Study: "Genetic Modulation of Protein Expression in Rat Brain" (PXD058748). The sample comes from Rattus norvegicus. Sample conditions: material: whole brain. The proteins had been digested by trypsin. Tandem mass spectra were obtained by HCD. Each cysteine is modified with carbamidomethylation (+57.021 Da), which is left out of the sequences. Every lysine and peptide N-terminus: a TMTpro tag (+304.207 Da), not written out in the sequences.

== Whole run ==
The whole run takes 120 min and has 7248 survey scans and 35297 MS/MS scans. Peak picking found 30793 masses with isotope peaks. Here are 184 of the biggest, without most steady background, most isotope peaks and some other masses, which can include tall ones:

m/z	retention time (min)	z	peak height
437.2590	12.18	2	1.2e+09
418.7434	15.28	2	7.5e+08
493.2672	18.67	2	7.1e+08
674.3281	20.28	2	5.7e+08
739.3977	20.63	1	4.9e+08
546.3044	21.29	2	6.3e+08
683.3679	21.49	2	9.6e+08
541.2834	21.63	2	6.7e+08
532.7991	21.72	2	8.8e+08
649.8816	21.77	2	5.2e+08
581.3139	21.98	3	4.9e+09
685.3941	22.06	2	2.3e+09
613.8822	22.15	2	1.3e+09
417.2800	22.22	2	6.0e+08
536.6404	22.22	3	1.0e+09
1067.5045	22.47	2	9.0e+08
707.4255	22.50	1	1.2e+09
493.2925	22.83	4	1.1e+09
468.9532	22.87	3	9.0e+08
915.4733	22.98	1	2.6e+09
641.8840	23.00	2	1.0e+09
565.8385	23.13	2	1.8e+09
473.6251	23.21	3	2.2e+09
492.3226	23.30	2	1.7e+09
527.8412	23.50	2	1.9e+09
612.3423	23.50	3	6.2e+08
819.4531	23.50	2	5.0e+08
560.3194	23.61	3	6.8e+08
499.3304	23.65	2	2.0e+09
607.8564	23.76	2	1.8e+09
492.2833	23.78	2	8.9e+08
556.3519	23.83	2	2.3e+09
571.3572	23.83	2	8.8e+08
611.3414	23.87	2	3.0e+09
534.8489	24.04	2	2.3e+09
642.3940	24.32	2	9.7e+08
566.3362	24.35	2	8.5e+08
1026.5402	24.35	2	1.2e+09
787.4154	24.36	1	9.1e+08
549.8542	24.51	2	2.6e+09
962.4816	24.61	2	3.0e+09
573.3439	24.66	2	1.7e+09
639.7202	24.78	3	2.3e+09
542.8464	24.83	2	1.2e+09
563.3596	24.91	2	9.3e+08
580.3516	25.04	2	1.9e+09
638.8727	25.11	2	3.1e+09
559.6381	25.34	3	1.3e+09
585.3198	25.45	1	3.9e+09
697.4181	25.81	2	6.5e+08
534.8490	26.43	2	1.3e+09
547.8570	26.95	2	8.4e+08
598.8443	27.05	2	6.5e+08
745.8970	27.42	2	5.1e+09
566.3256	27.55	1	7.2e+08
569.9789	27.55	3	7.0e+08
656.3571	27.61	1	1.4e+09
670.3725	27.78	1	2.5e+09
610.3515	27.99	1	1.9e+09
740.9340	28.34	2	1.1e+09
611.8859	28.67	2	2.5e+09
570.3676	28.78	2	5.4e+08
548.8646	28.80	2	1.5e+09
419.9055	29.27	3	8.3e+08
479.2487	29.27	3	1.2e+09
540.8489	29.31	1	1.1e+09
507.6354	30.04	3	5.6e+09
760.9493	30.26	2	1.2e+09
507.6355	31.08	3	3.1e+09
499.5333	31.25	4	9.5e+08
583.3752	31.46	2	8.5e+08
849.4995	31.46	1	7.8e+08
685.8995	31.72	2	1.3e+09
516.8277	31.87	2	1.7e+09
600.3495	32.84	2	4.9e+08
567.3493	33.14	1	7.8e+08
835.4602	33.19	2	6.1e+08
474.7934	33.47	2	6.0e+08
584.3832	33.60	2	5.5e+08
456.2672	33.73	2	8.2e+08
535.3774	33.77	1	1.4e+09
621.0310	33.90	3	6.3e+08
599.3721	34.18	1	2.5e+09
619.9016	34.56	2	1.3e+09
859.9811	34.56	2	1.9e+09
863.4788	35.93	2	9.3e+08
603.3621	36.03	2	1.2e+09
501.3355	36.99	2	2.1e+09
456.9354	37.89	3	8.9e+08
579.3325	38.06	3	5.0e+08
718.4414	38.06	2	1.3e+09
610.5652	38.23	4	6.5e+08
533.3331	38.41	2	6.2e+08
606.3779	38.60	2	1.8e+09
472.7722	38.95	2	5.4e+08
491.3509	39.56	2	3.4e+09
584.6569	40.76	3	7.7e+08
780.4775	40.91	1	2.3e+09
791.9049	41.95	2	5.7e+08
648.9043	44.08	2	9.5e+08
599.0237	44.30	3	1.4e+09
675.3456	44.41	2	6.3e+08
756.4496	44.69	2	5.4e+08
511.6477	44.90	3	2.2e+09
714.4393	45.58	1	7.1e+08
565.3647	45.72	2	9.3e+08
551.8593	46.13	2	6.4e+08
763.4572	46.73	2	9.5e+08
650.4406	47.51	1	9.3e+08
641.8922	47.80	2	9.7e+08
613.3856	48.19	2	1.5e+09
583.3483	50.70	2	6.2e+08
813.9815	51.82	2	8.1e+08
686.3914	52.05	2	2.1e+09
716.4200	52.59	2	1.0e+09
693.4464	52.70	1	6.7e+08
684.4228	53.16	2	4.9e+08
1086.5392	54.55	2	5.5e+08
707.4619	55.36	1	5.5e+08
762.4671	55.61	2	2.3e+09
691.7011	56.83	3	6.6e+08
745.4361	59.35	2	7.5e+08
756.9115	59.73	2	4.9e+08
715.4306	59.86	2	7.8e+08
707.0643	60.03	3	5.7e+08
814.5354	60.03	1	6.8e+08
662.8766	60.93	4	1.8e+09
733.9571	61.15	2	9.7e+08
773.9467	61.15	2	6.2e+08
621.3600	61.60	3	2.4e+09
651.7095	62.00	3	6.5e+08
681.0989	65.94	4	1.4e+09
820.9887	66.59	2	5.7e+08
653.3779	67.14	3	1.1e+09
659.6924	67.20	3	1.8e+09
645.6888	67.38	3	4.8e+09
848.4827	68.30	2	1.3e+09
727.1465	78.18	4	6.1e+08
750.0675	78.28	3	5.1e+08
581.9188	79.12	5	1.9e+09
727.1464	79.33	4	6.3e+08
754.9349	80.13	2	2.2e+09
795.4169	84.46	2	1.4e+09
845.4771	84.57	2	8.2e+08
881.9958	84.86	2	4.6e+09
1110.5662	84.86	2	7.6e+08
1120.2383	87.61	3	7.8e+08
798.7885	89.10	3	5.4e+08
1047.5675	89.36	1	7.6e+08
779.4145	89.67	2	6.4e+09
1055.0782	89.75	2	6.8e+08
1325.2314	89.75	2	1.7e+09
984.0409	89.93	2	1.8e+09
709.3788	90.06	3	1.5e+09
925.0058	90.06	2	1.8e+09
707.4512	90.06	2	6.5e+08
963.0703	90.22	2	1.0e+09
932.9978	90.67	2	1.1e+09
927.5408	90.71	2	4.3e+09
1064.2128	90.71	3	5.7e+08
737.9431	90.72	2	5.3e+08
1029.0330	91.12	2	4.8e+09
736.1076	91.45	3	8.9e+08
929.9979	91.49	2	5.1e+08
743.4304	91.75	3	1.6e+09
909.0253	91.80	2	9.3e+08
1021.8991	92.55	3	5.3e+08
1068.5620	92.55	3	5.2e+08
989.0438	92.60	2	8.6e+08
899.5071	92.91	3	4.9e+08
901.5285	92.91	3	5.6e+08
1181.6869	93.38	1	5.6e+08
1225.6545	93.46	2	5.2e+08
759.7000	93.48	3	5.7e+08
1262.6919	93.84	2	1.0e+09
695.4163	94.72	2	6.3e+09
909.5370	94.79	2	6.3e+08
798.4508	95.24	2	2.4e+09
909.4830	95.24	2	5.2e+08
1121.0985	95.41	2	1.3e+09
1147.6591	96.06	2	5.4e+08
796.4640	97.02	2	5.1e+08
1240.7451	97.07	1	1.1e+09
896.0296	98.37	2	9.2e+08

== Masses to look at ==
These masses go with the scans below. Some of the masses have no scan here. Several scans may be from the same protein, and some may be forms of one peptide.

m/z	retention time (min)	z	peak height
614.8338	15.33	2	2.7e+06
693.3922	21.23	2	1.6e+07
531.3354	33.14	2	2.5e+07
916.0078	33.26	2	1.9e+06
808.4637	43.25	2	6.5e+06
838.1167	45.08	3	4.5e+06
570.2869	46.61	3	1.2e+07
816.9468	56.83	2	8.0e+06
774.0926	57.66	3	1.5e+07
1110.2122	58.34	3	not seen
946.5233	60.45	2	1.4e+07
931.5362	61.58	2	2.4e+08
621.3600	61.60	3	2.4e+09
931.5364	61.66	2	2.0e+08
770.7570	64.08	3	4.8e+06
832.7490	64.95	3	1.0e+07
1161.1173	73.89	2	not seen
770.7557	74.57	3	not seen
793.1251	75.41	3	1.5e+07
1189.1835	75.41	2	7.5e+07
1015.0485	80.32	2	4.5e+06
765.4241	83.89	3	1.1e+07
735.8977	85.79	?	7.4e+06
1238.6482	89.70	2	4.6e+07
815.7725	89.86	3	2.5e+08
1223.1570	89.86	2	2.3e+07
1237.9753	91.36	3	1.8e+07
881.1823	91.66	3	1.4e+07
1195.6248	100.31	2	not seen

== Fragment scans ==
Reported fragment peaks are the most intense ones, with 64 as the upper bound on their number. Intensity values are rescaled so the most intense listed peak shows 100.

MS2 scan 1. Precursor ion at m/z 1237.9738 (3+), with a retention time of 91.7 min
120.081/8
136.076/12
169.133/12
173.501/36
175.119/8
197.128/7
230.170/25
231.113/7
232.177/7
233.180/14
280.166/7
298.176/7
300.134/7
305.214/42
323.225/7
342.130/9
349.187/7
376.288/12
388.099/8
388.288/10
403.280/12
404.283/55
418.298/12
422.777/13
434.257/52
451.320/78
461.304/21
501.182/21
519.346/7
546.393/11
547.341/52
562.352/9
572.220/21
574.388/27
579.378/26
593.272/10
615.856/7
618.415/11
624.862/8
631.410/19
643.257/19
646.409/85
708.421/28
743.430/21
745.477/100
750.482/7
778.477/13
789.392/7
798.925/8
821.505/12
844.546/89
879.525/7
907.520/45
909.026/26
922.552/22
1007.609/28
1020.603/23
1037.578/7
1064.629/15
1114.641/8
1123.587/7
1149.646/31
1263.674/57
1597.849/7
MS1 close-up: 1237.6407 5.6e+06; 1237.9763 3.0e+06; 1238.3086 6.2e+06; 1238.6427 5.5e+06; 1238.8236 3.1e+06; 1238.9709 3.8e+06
Proposed sequence: ELVVVYGTTENSPVTFM(ox)NFPEDTLEQK, probability 99%
Source protein: Medium-chain acyl-CoA ligase ACSF2, mitochondrial (Acsf2, Q499N5)
Marked peaks: 451.320 = y1 | 579.378 = y2 | 708.421 = y3 | 821.505 = y4 | 922.552 = y5 | 1037.578 = y6 | 1263.674 = y8 | 434.257 = b1 | 547.341 = b2 | 646.409 = b3 | 745.477 = b4 | 844.546 = b5 | 1007.609 = b6 | 1064.629 = b7 | 562.352 = y2-17 | 519.346 = a2 | 618.415 = a3 | 169.133 = internal PV-28 | 197.128 = internal PV | 280.166 = internal PVT-18 | 298.176 = internal PVT | 342.130 = internal PED | 120.081 = F immonium | 136.076 = Y immonium | 305.214 = cleaved tag

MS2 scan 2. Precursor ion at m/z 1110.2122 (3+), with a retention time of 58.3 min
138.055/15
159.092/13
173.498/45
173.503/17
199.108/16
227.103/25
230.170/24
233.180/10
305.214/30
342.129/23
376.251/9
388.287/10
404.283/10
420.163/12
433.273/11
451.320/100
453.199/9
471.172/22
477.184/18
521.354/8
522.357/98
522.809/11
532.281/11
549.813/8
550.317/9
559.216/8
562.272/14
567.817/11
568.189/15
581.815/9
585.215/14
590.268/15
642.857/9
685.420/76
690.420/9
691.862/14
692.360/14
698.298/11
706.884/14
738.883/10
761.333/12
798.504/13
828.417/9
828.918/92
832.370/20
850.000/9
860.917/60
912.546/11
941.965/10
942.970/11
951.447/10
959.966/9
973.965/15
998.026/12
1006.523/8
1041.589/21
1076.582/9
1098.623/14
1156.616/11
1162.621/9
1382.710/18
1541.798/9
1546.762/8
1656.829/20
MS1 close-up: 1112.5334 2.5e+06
Proposed sequence: QREPTM(ox)VWQEDPEPEDENLYAK, probability 99%
Source protein: NADH dehydrogenase [ubiquinone] 1 beta subcomplex subunit 11, mitochondrial (Ndufb11, A6JZT7)
Marked peaks: 451.320 = y1 | 522.357 = y2 | 685.420 = y3 | 798.504 = y4 | 912.546 = y5 | 1041.589 = y6 | 1156.616 = y7 | 1382.710 = y9 | 691.862 = y9^2 | 433.273 = b1 | 532.281 = b6^2 | 1162.621 = b7 | 581.815 = b7^2 | 738.883 = b9^2 | 860.917 = b11^2 | 973.965 = b13^2 | 1098.623 = b7-64 | 1541.798 = b10-64 | 1656.829 = b11-64 | 690.420 = a3 | 199.108 = internal PT | 227.103 = internal EP | 342.129 = internal EDP | 453.199 = internal PEPE | 471.172 = internal EDPE | 559.216 = internal WQED | 585.215 = internal PEDEN | 698.298 = internal PEDENL | 159.092 = W immonium | 305.214 = cleaved tag | 692.360 = y9^2+i

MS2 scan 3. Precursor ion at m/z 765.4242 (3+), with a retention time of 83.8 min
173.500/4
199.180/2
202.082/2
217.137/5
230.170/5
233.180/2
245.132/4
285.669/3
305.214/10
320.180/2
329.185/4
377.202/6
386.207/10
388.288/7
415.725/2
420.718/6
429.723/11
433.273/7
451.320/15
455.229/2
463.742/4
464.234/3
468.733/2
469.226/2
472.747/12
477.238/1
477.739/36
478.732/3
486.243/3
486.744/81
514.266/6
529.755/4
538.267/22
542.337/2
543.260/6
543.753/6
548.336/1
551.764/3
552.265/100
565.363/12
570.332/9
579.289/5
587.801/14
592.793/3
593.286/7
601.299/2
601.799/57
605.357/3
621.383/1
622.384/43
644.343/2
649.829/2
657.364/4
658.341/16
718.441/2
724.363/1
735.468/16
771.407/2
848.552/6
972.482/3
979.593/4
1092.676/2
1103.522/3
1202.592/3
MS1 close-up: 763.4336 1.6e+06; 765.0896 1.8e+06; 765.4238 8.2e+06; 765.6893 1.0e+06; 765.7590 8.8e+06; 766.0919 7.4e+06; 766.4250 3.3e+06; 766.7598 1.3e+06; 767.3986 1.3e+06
Proposed sequence: QHSNSNMVIMLIGNK, probability 99%
Source protein: Ras-related protein Rab-2A (Rab2a, P05712)
Marked peaks: 451.320 = y1 | 565.363 = y2 | 622.384 = y3 | 735.468 = y4 | 848.552 = y5 | 979.593 = y6 | 1092.676 = y7 | 433.273 = b1 | 570.332 = b2 | 285.669 = b2^2 | 657.364 = b3 | 329.185 = b3^2 | 771.407 = b4 | 386.207 = b4^2 | 429.723 = b5^2 | 972.482 = b6 | 486.744 = b6^2 | 1103.522 = b7 | 552.265 = b7^2 | 1202.592 = b8 | 601.799 = b8^2 | 658.341 = b9^2 | 548.336 = y2-17 | 605.357 = y3-17 | 718.441 = y4-17 | 320.180 = b3-18^2 | 377.202 = b4-18^2 | 420.718 = b5-18^2 | 477.739 = b6-18^2 | 543.260 = b7-18^2 | 543.753 = b7-17^2 | 592.793 = b8-18^2 | 593.286 = b8-17^2 | 649.829 = b9-17^2 | 542.337 = a2 | 202.082 = internal SN | 217.137 = internal IM-28 | 245.132 = internal IM | 305.214 = cleaved tag

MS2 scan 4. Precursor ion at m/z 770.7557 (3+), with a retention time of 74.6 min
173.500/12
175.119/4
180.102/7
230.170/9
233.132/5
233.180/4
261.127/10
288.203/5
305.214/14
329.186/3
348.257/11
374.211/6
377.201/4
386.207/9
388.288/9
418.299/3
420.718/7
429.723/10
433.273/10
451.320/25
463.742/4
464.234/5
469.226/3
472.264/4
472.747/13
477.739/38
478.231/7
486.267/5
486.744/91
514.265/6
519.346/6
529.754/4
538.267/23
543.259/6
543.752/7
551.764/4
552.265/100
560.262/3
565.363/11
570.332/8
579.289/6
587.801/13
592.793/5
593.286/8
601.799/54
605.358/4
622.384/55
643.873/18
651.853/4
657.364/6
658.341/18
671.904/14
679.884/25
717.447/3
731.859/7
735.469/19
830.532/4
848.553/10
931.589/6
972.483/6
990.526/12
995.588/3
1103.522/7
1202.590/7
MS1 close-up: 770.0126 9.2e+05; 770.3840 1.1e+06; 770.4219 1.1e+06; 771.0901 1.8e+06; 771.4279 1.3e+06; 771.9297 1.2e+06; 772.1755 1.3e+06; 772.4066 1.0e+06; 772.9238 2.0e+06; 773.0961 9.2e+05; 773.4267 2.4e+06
Relative to scan 3, the neutral mass is about 15.99 Da heavier. The peaks in common include that scan's b8, b8^2, b9^2, y1, y2, y3, y4 and y5. Moved by the same mass: that scan's y6 to 995.588.
Proposed sequence: QHSNSNMVIM(ox)LIGNK, probability 99%
Source protein: Ras-related protein Rab-2A (Rab2a, P05712)
Marked peaks: 451.320 = y1 | 565.363 = y2 | 622.384 = y3 | 735.469 = y4 | 848.553 = y5 | 995.588 = y6 | 433.273 = b1 | 570.332 = b2 | 657.364 = b3 | 329.186 = b3^2 | 386.207 = b4^2 | 429.723 = b5^2 | 972.483 = b6 | 486.744 = b6^2 | 1103.522 = b7 | 552.265 = b7^2 | 1202.590 = b8 | 601.799 = b8^2 | 658.341 = b9^2 | 731.859 = b10^2 | 605.358 = y3-17 | 931.589 = y6-64 | 377.201 = b4-18^2 | 420.718 = b5-18^2 | 477.739 = b6-18^2 | 478.231 = b6-17^2 | 543.259 = b7-18^2 | 543.752 = b7-17^2 | 592.793 = b8-18^2 | 593.286 = b8-17^2 | 233.132 = internal IM(ox)-28 | 261.127 = internal IM(ox) | 374.211 = internal IM(ox)L | 305.214 = cleaved tag

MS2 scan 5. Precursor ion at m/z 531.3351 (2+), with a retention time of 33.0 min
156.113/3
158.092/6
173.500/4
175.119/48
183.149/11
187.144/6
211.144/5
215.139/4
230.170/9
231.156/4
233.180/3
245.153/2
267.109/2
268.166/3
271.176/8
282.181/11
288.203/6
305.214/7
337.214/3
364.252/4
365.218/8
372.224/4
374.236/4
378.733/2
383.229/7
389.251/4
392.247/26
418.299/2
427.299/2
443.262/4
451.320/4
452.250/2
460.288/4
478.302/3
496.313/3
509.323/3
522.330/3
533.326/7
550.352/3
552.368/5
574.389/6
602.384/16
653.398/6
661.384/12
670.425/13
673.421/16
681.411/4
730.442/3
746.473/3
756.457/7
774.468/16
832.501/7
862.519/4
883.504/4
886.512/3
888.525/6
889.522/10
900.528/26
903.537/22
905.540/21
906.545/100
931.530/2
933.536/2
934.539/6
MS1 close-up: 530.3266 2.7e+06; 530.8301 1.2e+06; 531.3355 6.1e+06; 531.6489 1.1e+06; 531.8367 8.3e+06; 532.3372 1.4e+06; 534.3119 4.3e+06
Proposed sequence: SPIATIR, probability 98%
Source protein: WD repeat-containing protein 37 (Wdr37, A0ABK0LE87)
Marked peaks: 175.119 = y1 | 288.203 = y2 | 389.251 = y3 | 460.288 = y4 | 670.425 = y6 | 392.247 = b1 | 602.384 = b3 | 673.421 = b4 | 774.468 = b5 | 158.092 = y1-17 | 271.176 = y2-17 | 372.224 = y3-17 | 443.262 = y4-17 | 653.398 = y6-17 | 756.457 = b5-18 | 364.252 = a1 | 574.389 = a3 | 746.473 = a5 | 522.330 = p-18^2 | 282.181 = internal PIA | 383.229 = internal PIAT | 496.313 = internal PIATI | 305.214 = cleaved tag

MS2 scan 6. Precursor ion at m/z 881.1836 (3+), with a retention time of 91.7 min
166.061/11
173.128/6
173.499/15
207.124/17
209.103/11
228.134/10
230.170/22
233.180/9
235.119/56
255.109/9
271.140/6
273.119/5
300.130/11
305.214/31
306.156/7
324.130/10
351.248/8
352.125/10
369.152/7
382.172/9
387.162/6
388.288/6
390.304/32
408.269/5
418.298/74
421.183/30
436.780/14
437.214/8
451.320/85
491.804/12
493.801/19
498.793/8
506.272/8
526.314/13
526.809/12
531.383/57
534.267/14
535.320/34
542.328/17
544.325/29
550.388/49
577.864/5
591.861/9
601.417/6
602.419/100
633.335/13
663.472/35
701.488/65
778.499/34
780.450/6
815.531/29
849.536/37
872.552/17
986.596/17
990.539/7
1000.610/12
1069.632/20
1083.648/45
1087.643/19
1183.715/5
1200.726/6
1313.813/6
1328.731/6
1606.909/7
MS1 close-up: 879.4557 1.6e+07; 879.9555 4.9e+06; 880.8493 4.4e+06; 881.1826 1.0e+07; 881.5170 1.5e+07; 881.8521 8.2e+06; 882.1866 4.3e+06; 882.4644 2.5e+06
Proposed sequence: ILAVNGQSIINMPHADIVK, probability 99%
Source protein: Membrane-associated guanylate kinase, WW and PDZ domain-containing protein 2 (Magi2, O88382)
Marked peaks: 451.320 = y1 | 550.388 = y2 | 663.472 = y3 | 778.499 = y4 | 849.536 = y5 | 986.596 = y6 | 493.801 = y6^2 | 1083.648 = y7 | 542.328 = y7^2 | 1328.731 = y9 | 418.298 = b1 | 531.383 = b2 | 602.419 = b3 | 701.488 = b4 | 815.531 = b5 | 872.552 = b6 | 1000.610 = b7 | 1087.643 = b8 | 1200.726 = b9 | 1313.813 = b10 | 1069.632 = b8-18 | 390.304 = a1 | 207.124 = internal PH-28 | 209.103 = internal HA | 228.134 = internal IN | 235.119 = internal PH | 255.109 = internal GQS-18 | 271.140 = internal VNG | 273.119 = internal GQS | 300.130 = internal NGQ | 306.156 = internal PHA | 324.130 = internal HAD | 387.162 = internal NGQS | 421.183 = internal PHAD | 437.214 = internal HADI | 534.267 = internal PHADI | 633.335 = internal PHADIV | 305.214 = cleaved tag

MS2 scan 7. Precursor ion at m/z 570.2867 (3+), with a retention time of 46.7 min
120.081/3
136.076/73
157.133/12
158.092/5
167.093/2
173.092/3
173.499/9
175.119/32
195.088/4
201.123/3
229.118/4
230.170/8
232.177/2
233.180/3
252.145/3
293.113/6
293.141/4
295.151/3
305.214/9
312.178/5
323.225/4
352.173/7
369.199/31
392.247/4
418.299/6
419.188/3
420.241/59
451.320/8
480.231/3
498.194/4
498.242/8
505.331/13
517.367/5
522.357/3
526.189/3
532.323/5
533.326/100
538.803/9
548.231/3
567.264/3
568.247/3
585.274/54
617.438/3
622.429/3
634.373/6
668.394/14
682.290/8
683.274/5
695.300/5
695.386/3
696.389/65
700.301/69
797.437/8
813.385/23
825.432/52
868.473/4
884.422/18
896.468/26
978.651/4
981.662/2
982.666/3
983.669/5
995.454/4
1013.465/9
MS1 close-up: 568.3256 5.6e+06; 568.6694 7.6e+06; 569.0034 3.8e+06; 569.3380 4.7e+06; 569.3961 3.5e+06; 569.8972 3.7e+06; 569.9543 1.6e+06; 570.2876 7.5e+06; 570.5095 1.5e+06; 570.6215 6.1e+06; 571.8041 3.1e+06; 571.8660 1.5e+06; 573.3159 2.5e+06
Proposed sequence: DLYEAIDSEGHR, probability 99%
Source protein: Small integral membrane protein 8 (Smim8, A6IIN4)
Marked peaks: 175.119 = y1 | 312.178 = y2 | 369.199 = y3 | 498.242 = y4 | 585.274 = y5 | 293.141 = y5^2 | 700.301 = y6 | 813.385 = y7 | 884.422 = y8 | 1013.465 = y9 | 420.241 = b1 | 533.326 = b2 | 696.389 = b3 | 825.432 = b4 | 896.468 = b5 | 158.092 = y1-17 | 295.151 = y2-17 | 352.173 = y3-17 | 480.231 = y4-18 | 567.264 = y5-18 | 568.247 = y5-17 | 682.290 = y6-18 | 683.274 = y6-17 | 995.454 = y9-18 | 392.247 = a1 | 505.331 = a2 | 668.394 = a3 | 797.437 = a4 | 868.473 = a5 | 167.093 = internal GH-28 | 195.088 = internal GH | 201.123 = internal ID-28 | 229.118 = internal ID | 293.113 = internal YE | 136.076 = Y immonium | 305.214 = cleaved tag

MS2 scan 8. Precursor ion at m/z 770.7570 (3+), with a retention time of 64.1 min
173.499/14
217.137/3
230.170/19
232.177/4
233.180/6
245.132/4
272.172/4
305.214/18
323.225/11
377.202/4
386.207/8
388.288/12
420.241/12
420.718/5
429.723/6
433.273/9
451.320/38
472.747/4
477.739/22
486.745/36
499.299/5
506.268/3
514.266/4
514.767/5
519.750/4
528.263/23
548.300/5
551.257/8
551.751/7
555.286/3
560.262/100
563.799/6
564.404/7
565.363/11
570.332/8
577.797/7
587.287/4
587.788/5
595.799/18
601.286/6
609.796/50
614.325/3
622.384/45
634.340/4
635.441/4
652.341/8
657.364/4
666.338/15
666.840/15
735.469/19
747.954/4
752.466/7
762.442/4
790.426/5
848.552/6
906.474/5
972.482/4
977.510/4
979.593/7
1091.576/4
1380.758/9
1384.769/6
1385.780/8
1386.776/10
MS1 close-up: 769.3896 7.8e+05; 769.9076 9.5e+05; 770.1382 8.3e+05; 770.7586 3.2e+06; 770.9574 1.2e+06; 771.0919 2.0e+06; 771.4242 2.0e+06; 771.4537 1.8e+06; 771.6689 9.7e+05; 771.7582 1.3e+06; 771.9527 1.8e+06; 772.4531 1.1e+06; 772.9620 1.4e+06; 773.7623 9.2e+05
The same precursor as scan 4, but 10 min earlier. A modification may sit on another residue here, which would move the fragments between the two sites. Recurring here: scan 4's b5^2, b6, b6^2, y1, y2, y3, y4 and y5.
Proposed sequence: QHSNSNM(ox)VIMLIGNK, probability 99%
Source protein: Ras-related protein Rab-2A (Rab2a, P05712)
Marked peaks: 451.320 = y1 | 565.363 = y2 | 622.384 = y3 | 735.469 = y4 | 848.552 = y5 | 979.593 = y6 | 433.273 = b1 | 570.332 = b2 | 657.364 = b3 | 386.207 = b4^2 | 429.723 = b5^2 | 972.482 = b6 | 486.745 = b6^2 | 560.262 = b7^2 | 609.796 = b8^2 | 666.338 = b9^2 | 377.202 = b4-18^2 | 420.718 = b5-18^2 | 477.739 = b6-18^2 | 551.257 = b7-18^2 | 551.751 = b7-17^2 | 601.286 = b8-17^2 | 217.137 = internal IM-28 | 245.132 = internal IM | 305.214 = cleaved tag | 666.840 = b9^2+i

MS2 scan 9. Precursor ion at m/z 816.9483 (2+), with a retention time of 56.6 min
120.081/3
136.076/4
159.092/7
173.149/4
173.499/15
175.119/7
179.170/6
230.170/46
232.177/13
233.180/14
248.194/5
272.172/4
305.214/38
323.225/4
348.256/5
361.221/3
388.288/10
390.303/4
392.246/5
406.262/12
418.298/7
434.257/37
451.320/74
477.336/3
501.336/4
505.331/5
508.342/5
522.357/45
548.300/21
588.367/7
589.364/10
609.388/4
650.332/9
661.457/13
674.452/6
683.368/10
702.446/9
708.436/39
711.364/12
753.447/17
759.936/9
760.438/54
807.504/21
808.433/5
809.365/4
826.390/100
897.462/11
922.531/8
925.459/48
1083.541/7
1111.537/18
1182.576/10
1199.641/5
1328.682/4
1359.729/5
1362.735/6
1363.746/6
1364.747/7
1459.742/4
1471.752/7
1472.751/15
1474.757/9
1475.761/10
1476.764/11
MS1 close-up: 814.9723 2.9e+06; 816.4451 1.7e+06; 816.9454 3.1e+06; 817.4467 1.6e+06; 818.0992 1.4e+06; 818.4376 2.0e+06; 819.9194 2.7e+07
Proposed sequence: ENYDVWAK, probability 99%
Source protein: Rho GTPase activating protein 25 (Arhgap25, A0A8I6A5M6)
Marked peaks: 451.320 = y1 | 522.357 = y2 | 708.436 = y3 | 807.504 = y4 | 922.531 = y5 | 1199.641 = y7 | 434.257 = b1 | 548.300 = b2 | 711.364 = b3 | 826.390 = b4 | 925.459 = b5 | 1111.537 = b6 | 1182.576 = b7 | 505.331 = y2-17 | 809.365 = b4-17 | 406.262 = a1 | 683.368 = a3 | 897.462 = a5 | 1083.541 = a6 | 808.433 = p-17^2 | 136.076 = Y immonium | 159.092 = W immonium | 305.214 = cleaved tag

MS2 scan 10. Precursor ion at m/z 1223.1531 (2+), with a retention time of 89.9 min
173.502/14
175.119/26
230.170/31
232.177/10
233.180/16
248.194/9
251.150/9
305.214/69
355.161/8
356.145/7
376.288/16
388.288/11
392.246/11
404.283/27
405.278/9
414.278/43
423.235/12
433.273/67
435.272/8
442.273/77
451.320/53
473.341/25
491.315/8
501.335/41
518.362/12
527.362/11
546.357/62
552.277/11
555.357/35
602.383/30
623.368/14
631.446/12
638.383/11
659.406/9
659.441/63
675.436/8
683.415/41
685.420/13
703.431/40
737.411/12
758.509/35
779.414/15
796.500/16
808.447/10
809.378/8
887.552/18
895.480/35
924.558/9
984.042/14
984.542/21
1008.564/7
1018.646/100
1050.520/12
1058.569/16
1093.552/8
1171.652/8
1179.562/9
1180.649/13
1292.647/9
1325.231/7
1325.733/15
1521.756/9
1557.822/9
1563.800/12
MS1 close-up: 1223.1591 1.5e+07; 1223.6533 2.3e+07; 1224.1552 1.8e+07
Proposed sequence: HLQLQTQLEQLQEETFR, probability 99%
Source protein: Protein Hook homolog 3 (Hook3, A0A8I5ZWS4)
Marked peaks: 175.119 = y1 | 423.235 = y3 | 552.277 = y4 | 809.378 = y6 | 1050.520 = y8 | 1179.562 = y9 | 1292.647 = y10 | 1521.756 = y12 | 442.273 = b1 | 555.357 = b2 | 683.415 = b3 | 796.500 = b4 | 924.558 = b5 | 414.278 = a1 | 527.362 = a2 | 305.214 = cleaved tag

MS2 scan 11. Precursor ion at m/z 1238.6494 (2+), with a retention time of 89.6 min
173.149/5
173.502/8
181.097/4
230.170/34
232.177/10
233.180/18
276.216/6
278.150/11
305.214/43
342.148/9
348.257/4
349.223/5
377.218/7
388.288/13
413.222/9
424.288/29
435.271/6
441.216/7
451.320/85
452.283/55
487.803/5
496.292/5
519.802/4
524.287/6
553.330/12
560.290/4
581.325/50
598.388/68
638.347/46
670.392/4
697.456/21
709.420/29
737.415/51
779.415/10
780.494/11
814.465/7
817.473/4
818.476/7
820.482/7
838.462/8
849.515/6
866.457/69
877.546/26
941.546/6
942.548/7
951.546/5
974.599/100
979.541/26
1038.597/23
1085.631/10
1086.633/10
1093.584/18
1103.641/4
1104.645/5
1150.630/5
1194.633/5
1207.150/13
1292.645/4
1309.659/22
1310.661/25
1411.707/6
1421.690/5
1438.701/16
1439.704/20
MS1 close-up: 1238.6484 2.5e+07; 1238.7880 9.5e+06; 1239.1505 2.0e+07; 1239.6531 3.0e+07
Proposed sequence: FEGVELNTDEPPM(ox)VFK, probability 99%
Source protein: Ubiquitin carboxyl-terminal hydrolase (Usp14, Q5U2N2)
Marked peaks: 451.320 = y1 | 598.388 = y2 | 697.456 = y3 | 941.546 = y5 | 1038.597 = y6 | 452.283 = b1 | 581.325 = b2 | 638.347 = b3 | 737.415 = b4 | 866.457 = b5 | 979.541 = b6 | 1093.584 = b7 | 1194.633 = b8 | 1309.659 = b9 | 1438.701 = b10 | 780.494 = y4-64 | 877.546 = y5-64 | 974.599 = y6-64 | 1103.641 = y7-64 | 424.288 = a1 | 553.330 = a2 | 709.420 = a4 | 838.462 = a5 | 951.546 = a6 | 342.148 = internal PPM(ox) | 441.216 = internal PPM(ox)V | 305.214 = cleaved tag | 942.548 = y5+i | 1104.645 = y7-64+i | 1310.661 = b9+i | 1439.704 = b10+i

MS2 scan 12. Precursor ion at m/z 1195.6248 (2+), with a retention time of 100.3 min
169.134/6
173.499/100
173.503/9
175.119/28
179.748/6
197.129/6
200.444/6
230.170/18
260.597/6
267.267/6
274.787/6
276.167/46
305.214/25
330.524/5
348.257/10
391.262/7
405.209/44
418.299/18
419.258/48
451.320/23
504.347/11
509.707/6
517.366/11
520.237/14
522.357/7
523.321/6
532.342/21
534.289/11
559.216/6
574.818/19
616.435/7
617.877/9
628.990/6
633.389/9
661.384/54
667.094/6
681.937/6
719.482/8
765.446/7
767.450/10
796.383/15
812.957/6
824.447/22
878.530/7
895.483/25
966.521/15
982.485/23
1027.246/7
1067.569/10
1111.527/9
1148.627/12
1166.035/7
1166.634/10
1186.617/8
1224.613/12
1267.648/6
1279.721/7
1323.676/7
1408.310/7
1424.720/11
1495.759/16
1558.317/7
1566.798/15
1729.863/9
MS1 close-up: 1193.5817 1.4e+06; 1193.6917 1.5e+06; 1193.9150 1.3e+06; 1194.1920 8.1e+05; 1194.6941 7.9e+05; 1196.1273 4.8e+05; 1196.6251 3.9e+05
Proposed sequence: NLEYAATVLESVYIDETR, probability 99%
Source protein: Dual specificity calcium/calmodulin-dependent 3',5'-cyclic nucleotide phosphodiesterase 1C (Pde1c, Q63421)
Marked peaks: 175.119 = y1 | 276.167 = y2 | 405.209 = y3 | 520.237 = y4 | 796.383 = y6 | 982.485 = y8 | 1111.527 = y9 | 1224.613 = y10 | 1323.676 = y11 | 1424.720 = y12 | 1495.759 = y13 | 1566.798 = y14 | 1729.863 = y15 | 419.258 = b1 | 532.342 = b2 | 661.384 = b3 | 824.447 = b4 | 895.483 = b5 | 966.521 = b6 | 1067.569 = b7 | 1166.634 = b8 | 1279.721 = b9 | 1148.627 = b8-18 | 391.262 = a1 | 504.347 = a2 | 633.389 = a3 | 1186.617 = p-18^2 | 305.214 = cleaved tag

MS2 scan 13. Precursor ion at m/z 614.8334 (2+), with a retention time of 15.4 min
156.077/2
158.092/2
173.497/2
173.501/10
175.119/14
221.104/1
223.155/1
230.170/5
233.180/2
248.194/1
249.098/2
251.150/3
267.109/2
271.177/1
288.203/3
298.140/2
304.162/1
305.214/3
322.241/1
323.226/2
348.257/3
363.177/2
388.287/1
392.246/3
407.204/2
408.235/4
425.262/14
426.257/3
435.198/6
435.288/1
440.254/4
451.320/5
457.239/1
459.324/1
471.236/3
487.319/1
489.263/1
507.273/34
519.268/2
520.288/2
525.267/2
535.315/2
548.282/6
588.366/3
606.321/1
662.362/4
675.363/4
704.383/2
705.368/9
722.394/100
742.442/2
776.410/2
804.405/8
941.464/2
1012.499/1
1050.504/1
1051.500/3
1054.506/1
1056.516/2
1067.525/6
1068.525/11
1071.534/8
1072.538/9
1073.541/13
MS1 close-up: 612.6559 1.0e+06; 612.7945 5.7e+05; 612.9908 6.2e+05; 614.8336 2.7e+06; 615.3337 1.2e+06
Proposed sequence: SDPAEHLR, probability 98%
Source protein: Nucleotidyltransferase MB21D2 (Mb21d2, D4ACS3)
Marked peaks: 175.119 = y1 | 288.203 = y2 | 425.262 = y3 | 722.394 = y6 | 392.246 = b1 | 507.273 = b2 | 675.363 = b4 | 804.405 = b5 | 941.464 = b6 | 471.236 = b6^2 | 158.092 = y1-17 | 271.177 = y2-17 | 408.235 = y3-17 | 704.383 = y6-18 | 705.368 = y6-17 | 489.263 = b2-18 | 776.410 = a5 | 606.321 = p-17^2 | 223.155 = internal HL-28 | 249.098 = internal EH-18 | 251.150 = internal HL | 267.109 = internal EH | 298.140 = internal PAE | 435.198 = internal PAEH | 548.282 = internal PAEHL | 305.214 = cleaved tag

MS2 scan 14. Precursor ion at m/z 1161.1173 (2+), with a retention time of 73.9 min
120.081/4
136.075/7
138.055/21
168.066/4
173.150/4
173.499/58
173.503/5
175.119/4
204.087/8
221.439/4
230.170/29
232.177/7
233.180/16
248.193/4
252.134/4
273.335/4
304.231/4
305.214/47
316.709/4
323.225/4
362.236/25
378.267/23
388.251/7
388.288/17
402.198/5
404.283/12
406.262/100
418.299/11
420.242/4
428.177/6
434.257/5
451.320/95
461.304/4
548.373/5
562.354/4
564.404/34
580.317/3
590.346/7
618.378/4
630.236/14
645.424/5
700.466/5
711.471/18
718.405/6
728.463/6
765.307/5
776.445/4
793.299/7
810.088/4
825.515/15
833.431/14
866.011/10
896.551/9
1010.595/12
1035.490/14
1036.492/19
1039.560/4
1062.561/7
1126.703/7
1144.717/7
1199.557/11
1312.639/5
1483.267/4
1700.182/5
Proposed sequence: TPSQDSDYINANFIK, probability 99%
Source protein: Tyrosine-protein phosphatase non-receptor type 12 (Ptpn12, A6K5C4)
Marked peaks: 451.320 = y1 | 564.404 = y2 | 711.471 = y3 | 825.515 = y4 | 896.551 = y5 | 1010.595 = y6 | 406.262 = b1 | 590.346 = b3 | 718.405 = b4 | 833.431 = b5 | 1035.490 = b7 | 378.267 = a1 | 428.177 = internal PSQD | 630.236 = internal PSQDSD | 120.081 = F immonium | 136.075 = Y immonium | 305.214 = cleaved tag

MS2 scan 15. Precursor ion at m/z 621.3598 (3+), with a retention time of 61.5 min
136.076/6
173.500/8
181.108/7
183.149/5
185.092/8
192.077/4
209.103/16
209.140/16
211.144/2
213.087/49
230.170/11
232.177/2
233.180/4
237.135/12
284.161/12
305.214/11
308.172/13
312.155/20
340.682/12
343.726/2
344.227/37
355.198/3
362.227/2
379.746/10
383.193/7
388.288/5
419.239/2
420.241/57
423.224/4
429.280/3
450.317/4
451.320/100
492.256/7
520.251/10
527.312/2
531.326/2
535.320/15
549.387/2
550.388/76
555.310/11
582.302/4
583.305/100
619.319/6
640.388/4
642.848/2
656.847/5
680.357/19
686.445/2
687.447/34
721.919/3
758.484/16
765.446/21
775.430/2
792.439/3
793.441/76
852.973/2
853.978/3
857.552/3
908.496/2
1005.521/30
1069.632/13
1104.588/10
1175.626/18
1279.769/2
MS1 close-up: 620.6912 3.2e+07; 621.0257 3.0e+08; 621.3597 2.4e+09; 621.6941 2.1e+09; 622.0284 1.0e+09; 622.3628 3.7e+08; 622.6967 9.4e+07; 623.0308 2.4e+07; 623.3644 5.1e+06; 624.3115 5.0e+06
Proposed sequence: DYPLPDVAHVK, probability 99%
Source protein: Cytochrome c oxidase subunit 4 isoform 1, mitochondrial (Cox4i1, P10888)
Marked peaks: 451.320 = y1 | 550.388 = y2 | 687.447 = y3 | 344.227 = y3^2 | 758.484 = y4 | 379.746 = y4^2 | 857.552 = y5 | 429.280 = y5^2 | 1069.632 = y7 | 535.320 = y7^2 | 1279.769 = y9 | 640.388 = y9^2 | 721.919 = y10^2 | 420.241 = b1 | 583.305 = b2 | 680.357 = b3 | 793.441 = b4 | 1005.521 = b6 | 1104.588 = b7 | 1175.626 = b8 | 656.847 = b9^2 | 775.430 = b4-18 | 555.310 = a2 | 765.446 = a4 | 181.108 = internal AH-28 | 183.149 = internal PL-28 | 185.092 = internal PD-28 | 209.103 = internal AH | 209.140 = internal HV-28 | 211.144 = internal PL | 213.087 = internal PD | 237.135 = internal HV | 308.172 = internal VAH | 312.155 = internal PDV | 383.193 = internal PDVA | 423.224 = internal PLPD | 520.251 = internal PDVAH | 619.319 = internal PDVAHV | 136.076 = Y immonium | 305.214 = cleaved tag

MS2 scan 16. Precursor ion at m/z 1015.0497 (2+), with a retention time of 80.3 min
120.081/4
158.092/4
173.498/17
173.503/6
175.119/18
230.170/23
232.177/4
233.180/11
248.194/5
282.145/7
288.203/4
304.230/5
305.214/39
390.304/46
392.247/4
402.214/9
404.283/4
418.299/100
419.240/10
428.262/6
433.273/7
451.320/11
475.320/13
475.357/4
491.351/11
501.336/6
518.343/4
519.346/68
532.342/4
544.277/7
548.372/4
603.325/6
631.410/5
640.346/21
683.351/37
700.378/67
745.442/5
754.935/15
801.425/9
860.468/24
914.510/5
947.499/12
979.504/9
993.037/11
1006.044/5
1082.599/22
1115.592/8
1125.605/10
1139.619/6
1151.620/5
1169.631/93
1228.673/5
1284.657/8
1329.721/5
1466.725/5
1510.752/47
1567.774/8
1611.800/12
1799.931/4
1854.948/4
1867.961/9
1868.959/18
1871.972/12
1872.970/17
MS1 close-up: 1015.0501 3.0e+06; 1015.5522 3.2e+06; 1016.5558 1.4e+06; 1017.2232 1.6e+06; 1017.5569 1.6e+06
Proposed sequence: LTPEDSPALTPPSPFR, probability 99%
Source protein: Metabotropic glutamate receptor 1 (Grm1, P23385)
Marked peaks: 175.119 = y1 | 419.240 = y3 | 603.325 = y5 | 700.378 = y6 | 801.425 = y7 | 914.510 = y8 | 1082.599 = y10 | 1169.631 = y11 | 1284.657 = y12 | 1510.752 = y14 | 1611.800 = y15 | 418.299 = b1 | 519.346 = b2 | 745.442 = b4 | 860.468 = b5 | 947.499 = b6 | 1115.592 = b8 | 1228.673 = b9 | 1329.721 = b10 | 158.092 = y1-17 | 402.214 = y3-17 | 683.351 = y6-17 | 1151.620 = y11-18 | 501.336 = b2-18 | 390.304 = a1 | 491.351 = a2 | 1006.044 = p-18^2 | 282.145 = internal PPS | 120.081 = F immonium | 305.214 = cleaved tag

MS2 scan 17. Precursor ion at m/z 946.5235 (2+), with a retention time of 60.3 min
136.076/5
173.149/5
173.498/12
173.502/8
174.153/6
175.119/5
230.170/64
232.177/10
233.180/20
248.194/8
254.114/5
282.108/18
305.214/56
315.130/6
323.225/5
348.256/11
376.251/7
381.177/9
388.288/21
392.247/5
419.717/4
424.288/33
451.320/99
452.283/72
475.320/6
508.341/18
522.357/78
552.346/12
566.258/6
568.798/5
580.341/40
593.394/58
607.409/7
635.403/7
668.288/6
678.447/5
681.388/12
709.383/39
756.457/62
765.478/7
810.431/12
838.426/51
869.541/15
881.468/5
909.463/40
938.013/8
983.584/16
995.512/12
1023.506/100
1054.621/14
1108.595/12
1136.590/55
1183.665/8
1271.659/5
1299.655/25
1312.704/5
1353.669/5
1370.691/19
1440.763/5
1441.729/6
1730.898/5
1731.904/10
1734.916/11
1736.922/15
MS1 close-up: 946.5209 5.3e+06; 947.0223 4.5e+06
Proposed sequence: FQEEANLYAAK, probability 50% or FQEEANIYAAK, probability 50%
Source protein: Pre B-cell leukemia transcription factor 3 (Predicted) (Pbx3, A6JUC0)
Marked peaks (top candidate): 451.320 = y1 | 522.357 = y2 | 593.394 = y3 | 756.457 = y4 | 869.541 = y5 | 983.584 = y6 | 1054.621 = y7 | 1183.665 = y8 | 1312.704 = y9 | 1440.763 = y10 | 452.283 = b1 | 580.341 = b2 | 709.383 = b3 | 838.426 = b4 | 909.463 = b5 | 1023.506 = b6 | 1136.590 = b7 | 1299.655 = b8 | 1370.691 = b9 | 1441.729 = b10 | 1353.669 = b9-17 | 424.288 = a1 | 552.346 = a2 | 681.388 = a3 | 810.431 = a4 | 881.468 = a5 | 995.512 = a6 | 1108.595 = a7 | 1271.659 = a8 | 938.013 = p-17^2 | 315.130 = internal EAN | 136.076 = Y immonium | 305.214 = cleaved tag

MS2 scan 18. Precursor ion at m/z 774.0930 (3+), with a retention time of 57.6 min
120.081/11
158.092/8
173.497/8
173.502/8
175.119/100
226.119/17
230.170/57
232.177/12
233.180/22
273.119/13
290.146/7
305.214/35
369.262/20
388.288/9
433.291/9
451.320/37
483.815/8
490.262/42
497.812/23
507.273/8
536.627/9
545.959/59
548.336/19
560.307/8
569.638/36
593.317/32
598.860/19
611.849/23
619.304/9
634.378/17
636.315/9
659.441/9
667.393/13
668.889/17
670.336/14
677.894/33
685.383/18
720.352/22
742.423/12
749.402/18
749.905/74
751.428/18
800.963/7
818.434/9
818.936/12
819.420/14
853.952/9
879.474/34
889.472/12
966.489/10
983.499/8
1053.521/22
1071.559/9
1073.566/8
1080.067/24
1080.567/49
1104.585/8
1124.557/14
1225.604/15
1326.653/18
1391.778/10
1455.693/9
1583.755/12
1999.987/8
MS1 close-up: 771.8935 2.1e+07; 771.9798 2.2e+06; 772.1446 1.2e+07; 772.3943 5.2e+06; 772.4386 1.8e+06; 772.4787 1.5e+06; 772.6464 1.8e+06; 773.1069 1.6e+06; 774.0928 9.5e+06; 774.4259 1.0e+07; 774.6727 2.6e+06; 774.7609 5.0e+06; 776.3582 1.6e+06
Proposed sequence: KQETTASFVTESLDR, probability 99%
Source protein: A-kinase anchor protein 10, mitochondrial (Akap10, A0A8I6ABZ8)
Marked peaks: 175.119 = y1 | 290.146 = y2 | 490.262 = y4 | 619.304 = y5 | 720.352 = y6 | 819.420 = y7 | 966.489 = y8 | 1053.521 = y9 | 1124.557 = y10 | 1225.604 = y11 | 1326.653 = y12 | 1455.693 = y13 | 1583.755 = y14 | 369.262 = b1^2 | 433.291 = b2^2 | 497.812 = b3^2 | 548.336 = b4^2 | 598.860 = b5^2 | 634.378 = b6^2 | 677.894 = b7^2 | 751.428 = b8^2 | 800.963 = b9^2 | 158.092 = y1-17 | 273.119 = y2-17 | 668.889 = b7-18^2 | 742.423 = b8-18^2 | 120.081 = F immonium | 305.214 = cleaved tag

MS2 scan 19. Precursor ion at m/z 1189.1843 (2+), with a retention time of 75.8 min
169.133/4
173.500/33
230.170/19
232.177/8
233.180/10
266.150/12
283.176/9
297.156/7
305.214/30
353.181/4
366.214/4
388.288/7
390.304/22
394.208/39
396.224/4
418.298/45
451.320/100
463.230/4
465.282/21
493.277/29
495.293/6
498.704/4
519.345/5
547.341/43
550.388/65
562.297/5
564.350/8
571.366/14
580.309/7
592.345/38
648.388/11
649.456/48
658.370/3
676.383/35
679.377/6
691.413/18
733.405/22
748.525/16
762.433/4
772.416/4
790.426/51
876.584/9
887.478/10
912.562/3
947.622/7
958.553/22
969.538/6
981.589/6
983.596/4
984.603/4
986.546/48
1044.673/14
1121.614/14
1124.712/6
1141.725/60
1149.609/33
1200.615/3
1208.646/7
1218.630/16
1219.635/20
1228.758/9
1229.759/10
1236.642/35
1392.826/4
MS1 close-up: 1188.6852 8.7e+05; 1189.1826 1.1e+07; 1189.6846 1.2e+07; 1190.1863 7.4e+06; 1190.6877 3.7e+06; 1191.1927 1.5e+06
Proposed sequence: LEEGGPVYSPPAQVVVK, probability 99%
Source protein: Mitochondrial proton/calcium exchanger protein (Letm1, Q5XIN6)
Marked peaks: 451.320 = y1 | 550.388 = y2 | 649.456 = y3 | 748.525 = y4 | 876.584 = y5 | 947.622 = y6 | 1044.673 = y7 | 1141.725 = y8 | 571.366 = y8^2 | 1228.758 = y9 | 418.298 = b1 | 547.341 = b2 | 676.383 = b3 | 733.405 = b4 | 790.426 = b5 | 887.478 = b6 | 986.546 = b7 | 1149.609 = b8 | 1236.642 = b9 | 658.370 = b3-18 | 772.416 = b5-18 | 1218.630 = b9-18 | 390.304 = a1 | 519.345 = a2 | 648.388 = a3 | 762.433 = a5 | 958.553 = a7 | 1121.614 = a8 | 1208.646 = a9 | 266.150 = internal PPA | 297.156 = internal PAQ | 353.181 = internal SPPA | 394.208 = internal PPAQ | 396.224 = internal PAQV | 493.277 = internal PPAQV | 495.293 = internal PAQVV | 592.345 = internal PPAQVV | 305.214 = cleaved tag | 1219.635 = b9-18+i | 1229.759 = y9+i

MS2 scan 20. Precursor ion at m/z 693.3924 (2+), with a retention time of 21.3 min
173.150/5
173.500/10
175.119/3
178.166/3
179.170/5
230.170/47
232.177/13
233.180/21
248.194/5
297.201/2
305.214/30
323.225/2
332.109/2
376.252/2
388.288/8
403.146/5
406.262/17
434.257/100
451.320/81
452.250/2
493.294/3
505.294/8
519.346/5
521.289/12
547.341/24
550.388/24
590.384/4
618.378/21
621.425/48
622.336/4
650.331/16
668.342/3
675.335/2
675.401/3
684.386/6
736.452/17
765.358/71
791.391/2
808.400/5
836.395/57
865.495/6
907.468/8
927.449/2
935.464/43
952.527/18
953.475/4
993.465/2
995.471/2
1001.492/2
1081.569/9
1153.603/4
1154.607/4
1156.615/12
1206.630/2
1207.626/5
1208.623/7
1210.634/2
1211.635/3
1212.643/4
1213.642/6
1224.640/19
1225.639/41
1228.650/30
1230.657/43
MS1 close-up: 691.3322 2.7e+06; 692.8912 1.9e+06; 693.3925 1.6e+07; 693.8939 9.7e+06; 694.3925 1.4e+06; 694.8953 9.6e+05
Proposed sequence: ESEDAVK, probability 99%
Source protein: Kazrin (Kazn, Q5FWS6)
Marked peaks: 451.320 = y1 | 550.388 = y2 | 621.425 = y3 | 736.452 = y4 | 865.495 = y5 | 952.527 = y6 | 434.257 = b1 | 521.289 = b2 | 650.331 = b3 | 765.358 = b4 | 836.395 = b5 | 935.464 = b6 | 406.262 = a1 | 493.294 = a2 | 622.336 = a3 | 808.400 = a5 | 907.468 = a6 | 684.386 = p-18^2 | 332.109 = internal SED | 403.146 = internal SEDA | 305.214 = cleaved tag

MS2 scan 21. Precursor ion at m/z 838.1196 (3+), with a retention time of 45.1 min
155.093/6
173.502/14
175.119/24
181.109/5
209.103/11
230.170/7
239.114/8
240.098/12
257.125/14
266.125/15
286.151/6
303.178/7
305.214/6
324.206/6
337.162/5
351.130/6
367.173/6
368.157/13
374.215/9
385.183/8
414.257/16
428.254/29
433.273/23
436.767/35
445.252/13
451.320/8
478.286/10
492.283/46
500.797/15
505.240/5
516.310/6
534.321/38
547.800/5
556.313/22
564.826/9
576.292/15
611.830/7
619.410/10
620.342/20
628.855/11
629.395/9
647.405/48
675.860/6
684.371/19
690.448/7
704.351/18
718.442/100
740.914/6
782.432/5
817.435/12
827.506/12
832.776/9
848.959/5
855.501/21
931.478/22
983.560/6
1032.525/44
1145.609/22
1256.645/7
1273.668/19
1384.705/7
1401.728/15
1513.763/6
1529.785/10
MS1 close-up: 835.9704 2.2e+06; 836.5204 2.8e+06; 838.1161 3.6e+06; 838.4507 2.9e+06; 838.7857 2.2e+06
Proposed sequence: QTIAHQQQQLTNLQMAAQR, probability 99%
Source protein: Isoform 2 of Poly(U)-binding-splicing factor PUF60 (Puf60, Q9WV25-2)
Marked peaks: 175.119 = y1 | 303.178 = y2 | 374.215 = y3 | 445.252 = y4 | 576.292 = y5 | 704.351 = y6 | 817.435 = y7 | 931.478 = y8 | 1032.525 = y9 | 1145.609 = y10 | 1273.668 = y11 | 1401.728 = y12 | 1529.785 = y13 | 433.273 = b1 | 534.321 = b2 | 647.405 = b3 | 718.442 = b4 | 855.501 = b5 | 428.254 = b5^2 | 983.560 = b6 | 492.283 = b6^2 | 556.313 = b7^2 | 620.342 = b8^2 | 684.371 = b9^2 | 740.914 = b10^2 | 286.151 = y2-17 | 1256.645 = y11-17 | 1384.705 = y12-17 | 516.310 = b2-18 | 629.395 = b3-18 | 547.800 = b7-17^2 | 611.830 = b8-17^2 | 675.860 = b9-17^2 | 782.432 = b11-18^2 | 619.410 = a3 | 690.448 = a4 | 827.506 = a5 | 181.109 = internal AH-28 | 209.103 = internal AH | 257.125 = internal QQ | 266.125 = internal HQ | 337.162 = internal AHQ | 385.183 = internal QQQ | 305.214 = cleaved tag

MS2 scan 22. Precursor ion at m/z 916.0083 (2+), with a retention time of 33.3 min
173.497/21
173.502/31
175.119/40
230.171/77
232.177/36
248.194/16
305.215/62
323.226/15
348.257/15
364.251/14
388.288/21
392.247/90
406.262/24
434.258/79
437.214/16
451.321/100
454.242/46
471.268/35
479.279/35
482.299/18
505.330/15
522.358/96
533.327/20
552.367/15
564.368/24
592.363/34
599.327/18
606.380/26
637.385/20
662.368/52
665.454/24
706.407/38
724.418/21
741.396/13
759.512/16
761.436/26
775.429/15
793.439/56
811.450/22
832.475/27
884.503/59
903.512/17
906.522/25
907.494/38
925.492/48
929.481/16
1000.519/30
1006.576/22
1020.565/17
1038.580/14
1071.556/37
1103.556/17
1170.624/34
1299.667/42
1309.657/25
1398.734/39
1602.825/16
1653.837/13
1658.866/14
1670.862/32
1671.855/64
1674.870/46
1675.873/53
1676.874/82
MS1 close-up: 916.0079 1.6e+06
Proposed sequence: SSLNSINSSDAK, probability 99%
Source protein: Dual specificity calcium/calmodulin-dependent 3',5'-cyclic nucleotide phosphodiesterase 1C (Pde1c, Q63421)
Marked peaks: 451.321 = y1 | 522.358 = y2 | 637.385 = y3 | 724.418 = y4 | 811.450 = y5 | 925.492 = y6 | 1038.580 = y7 | 392.247 = b1 | 479.279 = b2 | 592.363 = b3 | 706.407 = b4 | 793.439 = b5 | 906.522 = b6 | 1020.565 = b7 | 1309.657 = b10 | 505.330 = y2-17 | 454.242 = y6-18^2 | 775.429 = b5-18 | 364.251 = a1 | 564.368 = a3 | 907.494 = p-17^2 | 305.215 = cleaved tag

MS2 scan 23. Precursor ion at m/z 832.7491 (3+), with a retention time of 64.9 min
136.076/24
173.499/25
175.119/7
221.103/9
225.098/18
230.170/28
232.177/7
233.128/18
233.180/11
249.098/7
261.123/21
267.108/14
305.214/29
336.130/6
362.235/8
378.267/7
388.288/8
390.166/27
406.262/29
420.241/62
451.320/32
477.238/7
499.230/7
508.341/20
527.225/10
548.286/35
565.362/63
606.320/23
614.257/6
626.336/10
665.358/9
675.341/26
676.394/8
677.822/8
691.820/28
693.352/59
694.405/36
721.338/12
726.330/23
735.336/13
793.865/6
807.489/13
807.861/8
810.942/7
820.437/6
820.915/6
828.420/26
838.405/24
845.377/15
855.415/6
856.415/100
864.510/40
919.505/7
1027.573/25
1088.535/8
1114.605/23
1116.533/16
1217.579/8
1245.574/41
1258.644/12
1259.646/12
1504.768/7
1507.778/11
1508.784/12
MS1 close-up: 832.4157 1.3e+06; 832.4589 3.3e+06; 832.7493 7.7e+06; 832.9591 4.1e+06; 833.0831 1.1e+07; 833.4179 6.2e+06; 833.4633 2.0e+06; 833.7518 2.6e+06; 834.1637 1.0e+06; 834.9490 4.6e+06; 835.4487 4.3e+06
Proposed sequence: DWSYPYEHSYGLEGGK, probability 99%
Source protein: a variant or close relative of Atlastin-1 (Atl1, Q6PST4)
Marked peaks: 451.320 = y1 | 508.341 = y2 | 565.362 = y3 | 694.405 = y4 | 807.489 = y5 | 864.510 = y6 | 1027.573 = y7 | 1114.605 = y8 | 626.336 = y9^2 | 820.915 = y12^2 | 420.241 = b1 | 606.320 = b2 | 693.352 = b3 | 856.415 = b4 | 1116.533 = b6 | 1245.574 = b7 | 691.820 = b8^2 | 735.336 = b9^2 | 845.377 = b11^2 | 676.394 = y4-18 | 675.341 = b3-18 | 838.405 = b4-18 | 726.330 = b9-18^2 | 807.861 = b10-18^2 | 665.358 = a3 | 828.420 = a4 | 1088.535 = a6 | 1217.579 = a7 | 225.098 = internal HS | 233.128 = internal YP-28 | 249.098 = internal EH-18 | 261.123 = internal YP | 267.108 = internal EH | 390.166 = internal PYE | 527.225 = internal PYEH | 614.257 = internal PYEHS | 136.076 = Y immonium | 305.214 = cleaved tag

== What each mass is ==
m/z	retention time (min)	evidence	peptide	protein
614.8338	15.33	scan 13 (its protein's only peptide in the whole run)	SDPAEHLR	Mb21d2 (rests on one peptide)
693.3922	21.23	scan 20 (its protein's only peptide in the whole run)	ESEDAVK	Kazn (rests on one peptide)
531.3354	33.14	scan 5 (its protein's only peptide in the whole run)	SPIATIR	Wdr37 (rests on one peptide)
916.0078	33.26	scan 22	SSLNSINSSDAK	Pde1c
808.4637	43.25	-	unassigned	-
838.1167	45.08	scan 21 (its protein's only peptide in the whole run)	QTIAHQQQQLTNLQMAAQR	Puf60 (rests on one peptide)
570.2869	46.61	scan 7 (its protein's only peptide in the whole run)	DLYEAIDSEGHR	Smim8 (rests on one peptide)
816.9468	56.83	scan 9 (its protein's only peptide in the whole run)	ENYDVWAK	Arhgap25 (rests on one peptide)
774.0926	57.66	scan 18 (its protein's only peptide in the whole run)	KQETTASFVTESLDR	Akap10 (rests on one peptide)
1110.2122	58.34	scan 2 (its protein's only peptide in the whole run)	QREPTM(ox)VWQEDPEPEDENLYAK	Ndufb11 (rests on one peptide)
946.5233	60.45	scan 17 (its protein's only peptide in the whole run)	FQEEANLYAAK (I or L uncertain)	Pbx3 (rests on one peptide)
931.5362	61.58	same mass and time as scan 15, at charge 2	DYPLPDVAHVK	Cox4i1
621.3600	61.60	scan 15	DYPLPDVAHVK	Cox4i1
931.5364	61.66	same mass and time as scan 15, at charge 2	DYPLPDVAHVK	Cox4i1
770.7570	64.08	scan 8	QHSNSNM(ox)VIMLIGNK	Rab2a
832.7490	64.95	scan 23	DWSYPYEHSYGLEGGK	a variant or close relative of Atl1
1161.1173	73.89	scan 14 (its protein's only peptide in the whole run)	TPSQDSDYINANFIK	Ptpn12 (rests on one peptide)
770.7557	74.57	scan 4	QHSNSNMVIM(ox)LIGNK	Rab2a
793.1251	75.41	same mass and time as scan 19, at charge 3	LEEGGPVYSPPAQVVVK	Letm1
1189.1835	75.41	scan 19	LEEGGPVYSPPAQVVVK	Letm1
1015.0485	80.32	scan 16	LTPEDSPALTPPSPFR	Grm1
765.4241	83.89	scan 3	QHSNSNMVIMLIGNK	Rab2a
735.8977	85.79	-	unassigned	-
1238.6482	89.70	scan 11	FEGVELNTDEPPM(ox)VFK	Usp14
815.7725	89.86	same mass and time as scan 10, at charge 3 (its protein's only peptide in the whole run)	HLQLQTQLEQLQEETFR	Hook3 (rests on one peptide)
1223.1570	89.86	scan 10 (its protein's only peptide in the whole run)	HLQLQTQLEQLQEETFR	Hook3 (rests on one peptide)
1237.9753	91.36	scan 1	ELVVVYGTTENSPVTFM(ox)NFPEDTLEQK	Acsf2
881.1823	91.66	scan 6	ILAVNGQSIINMPHADIVK	Magi2
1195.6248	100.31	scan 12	NLEYAATVLESVYIDETR	Pde1c

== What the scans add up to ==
- Scans 12 and 22: 2 peptides of Dual specificity calcium/calmodulin-dependent 3',5'-cyclic nucleotide phosphodiesterase 1C (Pde1c, Q63421). These scans cover residues 124-141 and 528-539 of its 768 residues.